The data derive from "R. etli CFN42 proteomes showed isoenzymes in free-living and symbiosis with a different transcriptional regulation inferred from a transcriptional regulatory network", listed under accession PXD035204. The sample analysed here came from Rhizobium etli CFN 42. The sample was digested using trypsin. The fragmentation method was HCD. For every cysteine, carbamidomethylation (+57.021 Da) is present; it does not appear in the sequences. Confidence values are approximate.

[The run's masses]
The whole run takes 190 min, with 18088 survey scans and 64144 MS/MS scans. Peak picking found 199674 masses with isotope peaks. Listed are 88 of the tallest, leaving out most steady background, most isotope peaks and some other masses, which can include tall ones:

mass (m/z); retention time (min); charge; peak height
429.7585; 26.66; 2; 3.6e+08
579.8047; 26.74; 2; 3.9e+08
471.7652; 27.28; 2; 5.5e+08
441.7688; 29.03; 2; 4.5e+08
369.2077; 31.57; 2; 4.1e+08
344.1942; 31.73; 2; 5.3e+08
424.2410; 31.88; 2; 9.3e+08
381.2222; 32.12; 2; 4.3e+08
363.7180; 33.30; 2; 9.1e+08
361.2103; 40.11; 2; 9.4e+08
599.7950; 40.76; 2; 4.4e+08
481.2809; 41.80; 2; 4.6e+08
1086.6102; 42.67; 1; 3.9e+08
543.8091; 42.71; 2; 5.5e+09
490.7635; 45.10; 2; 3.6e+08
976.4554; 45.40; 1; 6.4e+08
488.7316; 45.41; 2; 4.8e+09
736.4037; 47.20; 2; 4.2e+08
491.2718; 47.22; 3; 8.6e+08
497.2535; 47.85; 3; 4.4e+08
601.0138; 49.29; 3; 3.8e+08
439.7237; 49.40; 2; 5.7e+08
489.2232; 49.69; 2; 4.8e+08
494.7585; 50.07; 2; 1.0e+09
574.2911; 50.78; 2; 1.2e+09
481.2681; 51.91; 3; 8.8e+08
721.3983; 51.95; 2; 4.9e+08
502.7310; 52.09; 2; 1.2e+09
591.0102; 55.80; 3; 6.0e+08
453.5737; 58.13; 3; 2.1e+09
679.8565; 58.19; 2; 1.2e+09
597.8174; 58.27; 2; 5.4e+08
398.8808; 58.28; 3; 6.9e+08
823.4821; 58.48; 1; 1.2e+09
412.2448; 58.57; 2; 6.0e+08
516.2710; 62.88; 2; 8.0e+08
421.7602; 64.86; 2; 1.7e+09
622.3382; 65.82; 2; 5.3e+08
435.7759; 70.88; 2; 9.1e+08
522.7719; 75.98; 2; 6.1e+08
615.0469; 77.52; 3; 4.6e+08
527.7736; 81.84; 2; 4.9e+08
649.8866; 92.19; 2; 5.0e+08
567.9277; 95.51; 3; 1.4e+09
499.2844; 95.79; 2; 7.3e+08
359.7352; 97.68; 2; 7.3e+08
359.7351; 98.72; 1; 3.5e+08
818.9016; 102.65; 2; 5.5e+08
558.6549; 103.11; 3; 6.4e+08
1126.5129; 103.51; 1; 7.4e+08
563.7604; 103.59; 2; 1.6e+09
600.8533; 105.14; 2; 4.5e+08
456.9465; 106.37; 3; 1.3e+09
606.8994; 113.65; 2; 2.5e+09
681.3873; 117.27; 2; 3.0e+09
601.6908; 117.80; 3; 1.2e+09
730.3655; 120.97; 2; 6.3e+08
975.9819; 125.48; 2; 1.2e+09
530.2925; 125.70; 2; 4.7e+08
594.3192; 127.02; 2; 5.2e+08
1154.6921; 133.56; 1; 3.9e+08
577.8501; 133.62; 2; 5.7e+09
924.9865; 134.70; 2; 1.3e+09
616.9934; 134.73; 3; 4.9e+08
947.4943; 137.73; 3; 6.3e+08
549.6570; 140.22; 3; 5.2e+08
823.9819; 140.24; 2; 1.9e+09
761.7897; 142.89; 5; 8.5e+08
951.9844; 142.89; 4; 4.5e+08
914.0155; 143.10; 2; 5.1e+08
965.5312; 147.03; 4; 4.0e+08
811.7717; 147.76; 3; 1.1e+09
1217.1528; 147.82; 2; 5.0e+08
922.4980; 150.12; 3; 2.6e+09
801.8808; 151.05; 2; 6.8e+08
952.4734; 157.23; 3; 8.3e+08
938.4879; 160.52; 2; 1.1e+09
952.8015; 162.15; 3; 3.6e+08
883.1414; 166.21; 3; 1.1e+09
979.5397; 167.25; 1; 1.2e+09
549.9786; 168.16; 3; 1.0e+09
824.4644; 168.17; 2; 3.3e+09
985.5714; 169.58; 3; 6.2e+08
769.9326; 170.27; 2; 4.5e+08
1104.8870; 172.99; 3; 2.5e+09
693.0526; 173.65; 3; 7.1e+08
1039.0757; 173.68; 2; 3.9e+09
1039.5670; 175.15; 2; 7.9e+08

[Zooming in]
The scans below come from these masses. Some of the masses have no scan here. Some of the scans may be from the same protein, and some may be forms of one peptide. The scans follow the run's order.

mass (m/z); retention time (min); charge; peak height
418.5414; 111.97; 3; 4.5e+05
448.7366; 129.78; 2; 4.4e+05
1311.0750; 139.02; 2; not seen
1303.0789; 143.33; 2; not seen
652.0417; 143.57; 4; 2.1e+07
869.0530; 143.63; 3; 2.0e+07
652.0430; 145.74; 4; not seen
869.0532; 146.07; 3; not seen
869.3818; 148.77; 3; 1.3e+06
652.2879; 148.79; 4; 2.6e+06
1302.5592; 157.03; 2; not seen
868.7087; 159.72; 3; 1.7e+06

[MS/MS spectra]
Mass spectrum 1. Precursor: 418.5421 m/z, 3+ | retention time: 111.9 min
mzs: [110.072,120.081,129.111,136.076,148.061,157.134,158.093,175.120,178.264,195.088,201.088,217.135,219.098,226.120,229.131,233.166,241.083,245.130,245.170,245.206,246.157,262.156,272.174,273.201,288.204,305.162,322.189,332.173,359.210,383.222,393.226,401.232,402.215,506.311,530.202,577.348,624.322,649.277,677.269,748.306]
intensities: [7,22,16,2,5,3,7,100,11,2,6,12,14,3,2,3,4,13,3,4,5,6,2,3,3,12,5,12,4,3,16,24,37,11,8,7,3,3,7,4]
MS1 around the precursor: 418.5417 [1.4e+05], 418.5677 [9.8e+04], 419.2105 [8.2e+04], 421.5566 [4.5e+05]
What it could be:
1. HGYDGFAIFAR (99%)
From: Nitrogenase protein alpha chain (RHE_PD00307, Q8KIP2)
Marked peaks: 110.072 is Imm-H; 120.081 is Imm-F; 136.076 is Imm-Y; 158.093 is y(1)-NH3; 175.120 is y(1); 195.088 is b(2); 229.131 is y(2)-NH3; 246.157 is y(2); 393.226 is y(3); 506.311 is y(4); 530.202 is b(5); 577.348 is y(5); 649.277 is a(6); 677.269 is b(6); 748.306 is b(7)

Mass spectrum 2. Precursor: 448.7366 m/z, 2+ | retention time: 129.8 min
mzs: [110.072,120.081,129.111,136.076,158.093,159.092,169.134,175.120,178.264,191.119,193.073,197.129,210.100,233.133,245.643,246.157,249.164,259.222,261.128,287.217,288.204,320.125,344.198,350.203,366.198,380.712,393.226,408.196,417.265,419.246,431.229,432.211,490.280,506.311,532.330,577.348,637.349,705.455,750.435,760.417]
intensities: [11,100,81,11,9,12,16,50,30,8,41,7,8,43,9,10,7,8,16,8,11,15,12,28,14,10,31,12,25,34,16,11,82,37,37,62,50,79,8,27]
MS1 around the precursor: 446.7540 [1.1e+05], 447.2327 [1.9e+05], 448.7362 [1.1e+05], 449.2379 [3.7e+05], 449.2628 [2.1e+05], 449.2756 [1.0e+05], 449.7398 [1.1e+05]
Relative to scan 1, the neutral mass is about 357.15 Da lighter. Recurring here: scan 1's y(1), y(2), y(3), y(4) and y(5). Shifted by that mass: that scan's b(6) to 320.125 (b(3) here).
What it could be:
1. DGFAIFAR (99%)
From: Nitrogenase protein alpha chain (RHE_PD00307, Q8KIP2)
Marked peaks: 120.081 is Imm-F; 158.093 is y(1)-NH3; 175.120 is y(1); 246.157 is y(2); 320.125 is b(3); 393.226 is y(3); 506.311 is y(4); 577.348 is y(5)

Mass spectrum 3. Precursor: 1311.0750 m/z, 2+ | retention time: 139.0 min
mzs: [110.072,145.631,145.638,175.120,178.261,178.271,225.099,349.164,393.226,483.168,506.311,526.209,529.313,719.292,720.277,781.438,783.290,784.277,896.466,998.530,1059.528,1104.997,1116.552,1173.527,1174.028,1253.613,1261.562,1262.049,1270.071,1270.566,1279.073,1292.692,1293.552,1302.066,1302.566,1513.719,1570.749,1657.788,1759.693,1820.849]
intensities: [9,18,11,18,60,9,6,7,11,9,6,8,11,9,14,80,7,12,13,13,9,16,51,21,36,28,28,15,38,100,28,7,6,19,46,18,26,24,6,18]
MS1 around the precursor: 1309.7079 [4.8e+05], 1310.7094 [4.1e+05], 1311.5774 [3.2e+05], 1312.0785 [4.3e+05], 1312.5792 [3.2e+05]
Compared with scan 1, this peptide measures about 1367.53 Da heavier. The peaks in common include scan 1's y(1), y(3) and y(4).
What it could be:
1. QM[Oxidation]HSWDYSGPYHGYDGFAIFAR (99%)
From: Nitrogenase protein alpha chain (RHE_PD00307, Q8KIP2)
Marked peaks: 110.072 is Imm-H; 175.120 is y(1); 225.099 is internal HS; 349.164 is b(3)-CH4SO; 393.226 is y(3); 483.168 is b(4)-NH3; 506.311 is y(4); 526.209 is internal HSWD; 781.438 is y(7); 783.290 is b(6)-H2O; 784.277 is b(6)-NH3; 896.466 is y(8); 1059.528 is y(9); 1104.997 is y(19)++; 1116.552 is y(10); 1173.527 is y(20)++; 1174.028 is y(20)++ isotope; 1253.613 is y(11); 1279.073 is precursor-CH4SO++; 1302.066 is precursor-H2O++; 1302.566 is precursor-NH3++; 1513.719 is y(13); 1570.749 is y(14); 1657.788 is y(15); 1820.849 is y(16)

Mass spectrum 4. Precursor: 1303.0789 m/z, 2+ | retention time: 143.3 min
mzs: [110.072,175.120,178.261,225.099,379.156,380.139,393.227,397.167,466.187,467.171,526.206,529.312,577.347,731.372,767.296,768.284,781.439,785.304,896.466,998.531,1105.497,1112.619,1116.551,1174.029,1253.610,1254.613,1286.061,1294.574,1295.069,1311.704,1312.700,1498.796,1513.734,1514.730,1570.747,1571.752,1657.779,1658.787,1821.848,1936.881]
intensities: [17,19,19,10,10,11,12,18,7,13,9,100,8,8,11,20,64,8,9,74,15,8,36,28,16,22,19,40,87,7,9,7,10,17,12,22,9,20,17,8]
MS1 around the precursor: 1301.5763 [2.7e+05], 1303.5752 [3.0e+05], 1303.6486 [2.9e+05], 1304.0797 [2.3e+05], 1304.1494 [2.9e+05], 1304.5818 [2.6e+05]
Against scan 3, the neutral mass is about 15.99 Da lighter. The peaks in common include scan 3's y(3), y(7), y(8), y(10), y(11), y(13), y(14) and y(15).
What it could be:
1. QMHSWDYSGPYHGYDGFAIFAR (99%)
From: Nitrogenase protein alpha chain (RHE_PD00307, Q8KIP2)
Marked peaks: 110.072 is Imm-H; 175.120 is y(1); 225.099 is internal HS; 379.156 is b(3)-H2O; 380.139 is b(3)-NH3; 393.227 is y(3); 397.167 is b(3); 466.187 is b(4)-H2O; 467.171 is b(4)-NH3; 526.206 is internal HSWD; 577.347 is y(5); 767.296 is b(6)-H2O; 768.284 is b(6)-NH3; 781.439 is y(7); 785.304 is b(6); 896.466 is y(8); 1116.551 is y(10); 1253.610 is y(11); 1254.613 is y(11) isotope; 1294.574 is precursor-NH3++; 1295.069 is precursor-NH3++ isotope; 1513.734 is y(13); 1514.730 is y(13) isotope; 1570.747 is y(14); 1571.752 is y(14) isotope; 1657.779 is y(15)

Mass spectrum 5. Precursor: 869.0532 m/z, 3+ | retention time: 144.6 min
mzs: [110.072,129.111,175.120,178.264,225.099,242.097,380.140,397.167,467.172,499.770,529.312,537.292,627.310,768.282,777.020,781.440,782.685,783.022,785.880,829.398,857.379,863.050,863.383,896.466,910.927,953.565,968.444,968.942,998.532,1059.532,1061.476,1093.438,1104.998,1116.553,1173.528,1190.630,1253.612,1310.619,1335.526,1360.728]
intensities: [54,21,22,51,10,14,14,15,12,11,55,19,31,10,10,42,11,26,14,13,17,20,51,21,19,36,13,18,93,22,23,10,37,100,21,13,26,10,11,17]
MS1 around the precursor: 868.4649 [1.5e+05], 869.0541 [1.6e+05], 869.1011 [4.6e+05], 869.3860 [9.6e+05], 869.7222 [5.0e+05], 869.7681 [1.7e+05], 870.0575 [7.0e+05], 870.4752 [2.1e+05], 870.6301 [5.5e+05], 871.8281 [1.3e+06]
The same neutral mass as scan 4, in a different charge state. Recurring here: scan 4's b(3), y(1), y(7), y(8), y(10) and y(11).
What it could be:
1. QMHSWDYSGPYHGYDGFAIFAR (99%)
From: Nitrogenase protein alpha chain (RHE_PD00307, Q8KIP2)
Marked peaks: 110.072 is Imm-H; 175.120 is y(1); 225.099 is internal HS; 242.097 is b(2)-H2O; 380.140 is b(3)-NH3; 397.167 is b(3); 467.172 is b(4)-NH3; 627.310 is y(11)++; 768.282 is b(6)-NH3; 781.440 is y(7); 782.685 is y(20)+++; 783.022 is y(20)+++ isotope; 785.880 is y(14)++; 829.398 is y(15)++; 863.050 is precursor-H2O+++; 863.383 is precursor-NH3+++; 896.466 is y(8); 910.927 is y(16)++; 968.444 is y(17)++; 968.942 is y(17)++ isotope; 1059.532 is y(9); 1061.476 is y(18)++; 1104.998 is y(19)++; 1116.553 is y(10); 1173.528 is y(20)++; 1253.612 is y(11); 1335.526 is b(11)-NH3

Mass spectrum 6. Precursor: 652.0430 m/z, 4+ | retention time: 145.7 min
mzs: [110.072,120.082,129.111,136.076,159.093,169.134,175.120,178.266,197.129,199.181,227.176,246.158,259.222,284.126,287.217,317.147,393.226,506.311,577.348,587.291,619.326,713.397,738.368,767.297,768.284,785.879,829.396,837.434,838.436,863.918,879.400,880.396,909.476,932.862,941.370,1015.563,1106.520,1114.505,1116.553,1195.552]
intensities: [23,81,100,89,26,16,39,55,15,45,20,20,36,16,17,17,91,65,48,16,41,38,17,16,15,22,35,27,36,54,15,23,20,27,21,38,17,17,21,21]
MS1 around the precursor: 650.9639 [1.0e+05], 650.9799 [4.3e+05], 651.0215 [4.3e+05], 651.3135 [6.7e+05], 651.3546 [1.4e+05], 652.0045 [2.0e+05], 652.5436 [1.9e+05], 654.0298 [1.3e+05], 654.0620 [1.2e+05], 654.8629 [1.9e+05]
The same neutral mass as scan 4, in a different charge state, but 2 min later. Recurring here: that scan's y(1), y(3), y(5) and y(10).
What it could be:
1. QMHSWDYSGPYHGYDGFAIFAR (90%)
From: Nitrogenase protein alpha chain (RHE_PD00307, Q8KIP2)
Marked peaks: 110.072 is Imm-H; 120.082 is Imm-F; 136.076 is Imm-Y; 159.093 is Imm-W; 175.120 is y(1); 246.158 is y(2); 393.226 is y(3); 506.311 is y(4); 577.348 is y(5); 767.297 is b(6)-H2O; 768.284 is b(6)-NH3; 785.879 is y(14)++; 829.396 is y(15)++; 932.862 is b(16)-NH3++; 941.370 is b(16)++; 1116.553 is y(10)

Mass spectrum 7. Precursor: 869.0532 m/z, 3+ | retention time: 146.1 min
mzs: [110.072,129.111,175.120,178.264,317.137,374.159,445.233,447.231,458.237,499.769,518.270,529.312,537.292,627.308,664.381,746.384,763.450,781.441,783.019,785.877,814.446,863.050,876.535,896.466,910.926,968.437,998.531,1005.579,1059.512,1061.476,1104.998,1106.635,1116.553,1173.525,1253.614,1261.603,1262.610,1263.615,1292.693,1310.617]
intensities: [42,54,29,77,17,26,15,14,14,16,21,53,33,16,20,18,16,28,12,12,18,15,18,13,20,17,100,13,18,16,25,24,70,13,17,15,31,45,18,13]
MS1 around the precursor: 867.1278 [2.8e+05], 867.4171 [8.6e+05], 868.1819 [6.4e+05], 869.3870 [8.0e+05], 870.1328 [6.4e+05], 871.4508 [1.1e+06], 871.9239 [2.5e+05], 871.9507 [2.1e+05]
Same precursor as scan 5. The peaks in common include that scan's y(11), y(11)++, y(14)++, y(16)++, y(17)++, y(18)++, y(19)++ and y(20)++.
What it could be:
1. QMHSWDYSGPYHGYDGFAIFAR (99%)
From: Nitrogenase protein alpha chain (RHE_PD00307, Q8KIP2)
Marked peaks: 110.072 is Imm-H; 175.120 is y(1); 627.308 is y(11)++; 781.441 is y(7); 785.877 is y(14)++; 863.050 is precursor-H2O+++; 896.466 is y(8); 910.926 is y(16)++; 968.437 is y(17)++; 1061.476 is y(18)++; 1104.998 is y(19)++; 1116.553 is y(10); 1173.525 is y(20)++; 1253.614 is y(11)

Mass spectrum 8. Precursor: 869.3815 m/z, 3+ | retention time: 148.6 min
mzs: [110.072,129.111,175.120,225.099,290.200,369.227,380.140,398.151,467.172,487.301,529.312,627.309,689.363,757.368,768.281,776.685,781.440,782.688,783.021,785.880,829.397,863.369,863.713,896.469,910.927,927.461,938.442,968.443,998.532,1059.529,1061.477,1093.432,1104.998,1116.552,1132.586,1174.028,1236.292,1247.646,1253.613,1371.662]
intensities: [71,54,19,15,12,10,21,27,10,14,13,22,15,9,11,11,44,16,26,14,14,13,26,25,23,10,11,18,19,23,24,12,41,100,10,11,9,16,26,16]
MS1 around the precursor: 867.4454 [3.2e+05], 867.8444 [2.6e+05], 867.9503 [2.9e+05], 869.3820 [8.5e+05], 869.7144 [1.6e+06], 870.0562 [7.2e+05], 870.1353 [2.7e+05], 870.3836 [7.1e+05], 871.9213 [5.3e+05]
Relative to scan 4, the neutral mass is about 0.98 Da heavier. Shared peaks include that scan's y(1), y(7), y(8), y(10) and y(11). Moved by the same mass: scan 4's b(3) to 398.151.
What it could be:
1. Q[Deamidated]MHSWDYSGPYHGYDGFAIFAR (98%)
From: Nitrogenase protein alpha chain (RHE_PD00307, Q8KIP2)
Marked peaks: 110.072 is Imm-H; 175.120 is y(1); 225.099 is internal HS; 380.140 is b(3)-H2O; 398.151 is b(3); 467.172 is b(4)-H2O; 627.309 is y(11)++; 757.368 is y(13)++; 768.281 is b(6)-H2O; 781.440 is y(7); 782.688 is y(20)+++; 783.021 is y(20)+++ isotope; 785.880 is y(14)++; 829.397 is y(15)++; 863.713 is precursor-NH3+++; 896.469 is y(8); 910.927 is y(16)++; 968.443 is y(17)++; 1059.529 is y(9); 1061.477 is y(18)++; 1104.998 is y(19)++; 1116.552 is y(10); 1253.613 is y(11)

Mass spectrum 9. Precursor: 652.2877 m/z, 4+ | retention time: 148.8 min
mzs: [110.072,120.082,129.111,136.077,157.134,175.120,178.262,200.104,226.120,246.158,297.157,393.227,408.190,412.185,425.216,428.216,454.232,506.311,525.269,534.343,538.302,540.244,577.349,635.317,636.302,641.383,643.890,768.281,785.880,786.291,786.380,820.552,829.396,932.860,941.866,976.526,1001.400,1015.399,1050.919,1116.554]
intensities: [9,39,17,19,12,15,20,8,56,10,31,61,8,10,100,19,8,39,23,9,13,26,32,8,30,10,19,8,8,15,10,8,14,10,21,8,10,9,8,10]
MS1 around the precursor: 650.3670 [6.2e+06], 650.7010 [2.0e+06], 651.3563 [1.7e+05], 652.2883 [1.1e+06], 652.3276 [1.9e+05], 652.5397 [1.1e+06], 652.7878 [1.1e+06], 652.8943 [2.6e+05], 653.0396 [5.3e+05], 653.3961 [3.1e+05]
Same neutral mass as scan 8, in a different charge state and at about the same time. Recurring here: that scan's y(1), y(10), y(14)++ and y(15)++.
What it could be:
1. Q[Deamidated]MHSWDYSGPYHGYDGFAIFAR (85%)
From: Nitrogenase protein alpha chain (RHE_PD00307, Q8KIP2)
Marked peaks: 110.072 is Imm-H; 120.082 is Imm-F; 136.077 is Imm-Y; 175.120 is y(1); 246.158 is y(2); 393.227 is y(3); 506.311 is y(4); 577.349 is y(5); 768.281 is b(6)-H2O; 785.880 is y(14)++; 786.291 is b(6); 786.380 is y(14)++ isotope; 829.396 is y(15)++; 932.860 is b(16)-H2O++; 941.866 is b(16)++; 1015.399 is b(17)++; 1050.919 is b(18)++; 1116.554 is y(10)

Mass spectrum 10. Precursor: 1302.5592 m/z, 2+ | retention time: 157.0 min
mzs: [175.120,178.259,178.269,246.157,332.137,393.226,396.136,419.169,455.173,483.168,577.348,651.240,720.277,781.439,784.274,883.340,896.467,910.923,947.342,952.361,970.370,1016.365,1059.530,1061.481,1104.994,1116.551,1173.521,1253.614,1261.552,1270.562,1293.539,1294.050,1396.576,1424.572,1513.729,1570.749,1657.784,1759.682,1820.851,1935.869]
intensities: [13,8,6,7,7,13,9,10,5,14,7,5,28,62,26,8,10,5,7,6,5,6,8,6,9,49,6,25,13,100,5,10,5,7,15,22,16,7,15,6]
Compared with scan 3, the neutral mass is about 17.03 Da lighter. Shared peaks include scan 3's y(10), y(11), y(13), y(14), y(15), y(16), y(19)++ and y(20)++.
What it could be:
1. [Gln->pyro-Glu]-QM[Oxidation]HSWDYSGPYHGYDGFAIFAR (99%)
From: Nitrogenase protein alpha chain (RHE_PD00307, Q8KIP2)
Marked peaks: 175.120 is y(1); 246.157 is y(2); 332.137 is b(3)-CH4SO; 393.226 is y(3); 396.136 is b(3); 419.169 is b(4)-CH4SO; 455.173 is a(4); 483.168 is b(4); 577.348 is y(5); 651.240 is b(5)-H2O; 720.277 is b(6)-CH4SO; 781.439 is y(7); 784.274 is b(6); 883.340 is b(7)-CH4SO; 896.467 is y(8); 910.923 is y(16)++; 947.342 is b(7); 970.370 is b(8)-CH4SO; 1016.365 is b(8)-H2O; 1059.530 is y(9); 1061.481 is y(18)++; 1104.994 is y(19)++; 1116.551 is y(10); 1173.521 is y(20)++; 1253.614 is y(11); 1270.562 is precursor-CH4SO++; 1294.050 is precursor-NH3++; 1424.572 is b(12)-CH4SO; 1513.729 is y(13); 1570.749 is y(14); 1657.784 is y(15); 1759.682 is b(15)-CH4SO; 1820.851 is y(16); 1935.869 is y(17)

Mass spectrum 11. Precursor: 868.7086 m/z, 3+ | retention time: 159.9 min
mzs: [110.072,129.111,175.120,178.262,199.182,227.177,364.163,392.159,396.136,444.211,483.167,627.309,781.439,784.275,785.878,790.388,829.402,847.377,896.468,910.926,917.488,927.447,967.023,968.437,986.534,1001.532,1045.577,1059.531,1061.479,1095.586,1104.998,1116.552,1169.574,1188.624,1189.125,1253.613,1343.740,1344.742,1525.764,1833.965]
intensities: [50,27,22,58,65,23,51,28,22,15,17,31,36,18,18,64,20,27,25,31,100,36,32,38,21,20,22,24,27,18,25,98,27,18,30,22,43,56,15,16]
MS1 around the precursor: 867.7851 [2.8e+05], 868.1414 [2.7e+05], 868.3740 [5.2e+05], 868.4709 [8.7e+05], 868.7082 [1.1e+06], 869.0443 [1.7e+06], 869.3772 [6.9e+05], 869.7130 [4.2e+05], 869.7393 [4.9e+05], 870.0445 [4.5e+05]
Same neutral mass as scan 10, in a different charge state, but 3 min later. The peaks in common include scan 10's y(7), y(8), y(9), y(10), y(11), y(16)++, y(18)++ and y(19)++.
What it could be:
1. [Gln->pyro-Glu]-QM[Oxidation]HSWDYSGPYHGYDGFAIFAR (99%)
From: Nitrogenase protein alpha chain (RHE_PD00307, Q8KIP2)
Marked peaks: 110.072 is Imm-H; 175.120 is y(1); 396.136 is b(3); 483.167 is b(4); 627.309 is y(11)++; 781.439 is y(7); 784.275 is b(6); 785.878 is y(14)++; 829.402 is y(15)++; 847.377 is precursor-CH4SO+++; 896.468 is y(8); 910.926 is y(16)++; 968.437 is y(17)++; 1059.531 is y(9); 1061.479 is y(18)++; 1104.998 is y(19)++; 1116.552 is y(10); 1253.613 is y(11)
Likely interfering peptide: IIGETGVVPVINQIELHPDFQQR (3+, m/z 868.14): 227.177 is b(2); 790.388 is y(6); 927.447 is y(7); 1169.574 is y(9); 1833.965 is y(15)

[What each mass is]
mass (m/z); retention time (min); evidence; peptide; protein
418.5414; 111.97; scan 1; HGYDGFAIFAR; Nitrogenase protein alpha chain (Q8KIP2)
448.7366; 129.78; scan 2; DGFAIFAR; Nitrogenase protein alpha chain (Q8KIP2)
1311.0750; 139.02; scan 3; QM[Oxidation]HSWDYSGPYHGYDGFAIFAR; Nitrogenase protein alpha chain (Q8KIP2)
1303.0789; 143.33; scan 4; QMHSWDYSGPYHGYDGFAIFAR; Nitrogenase protein alpha chain (Q8KIP2)
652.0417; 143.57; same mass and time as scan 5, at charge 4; QMHSWDYSGPYHGYDGFAIFAR; Nitrogenase protein alpha chain (Q8KIP2)
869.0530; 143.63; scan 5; QMHSWDYSGPYHGYDGFAIFAR; Nitrogenase protein alpha chain (Q8KIP2)
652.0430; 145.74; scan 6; QMHSWDYSGPYHGYDGFAIFAR; Nitrogenase protein alpha chain (Q8KIP2)
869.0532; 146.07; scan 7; QMHSWDYSGPYHGYDGFAIFAR; Nitrogenase protein alpha chain (Q8KIP2)
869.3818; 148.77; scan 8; Q[Deamidated]MHSWDYSGPYHGYDGFAIFAR; Nitrogenase protein alpha chain (Q8KIP2)
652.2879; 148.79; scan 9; Q[Deamidated]MHSWDYSGPYHGYDGFAIFAR; Nitrogenase protein alpha chain (Q8KIP2)
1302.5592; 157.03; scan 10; [Gln->pyro-Glu]-QM[Oxidation]HSWDYSGPYHGYDGFAIFAR; Nitrogenase protein alpha chain (Q8KIP2)
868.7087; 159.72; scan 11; [Gln->pyro-Glu]-QM[Oxidation]HSWDYSGPYHGYDGFAIFAR; Nitrogenase protein alpha chain (Q8KIP2)

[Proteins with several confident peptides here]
- Scans 1, 2, 3, 4, 5, 6, 7, 8, 9, 10 and 11: 3 peptides of Nitrogenase protein alpha chain (RHE_PD00307, Q8KIP2). These scans cover residues 444-465 of its 496 residues.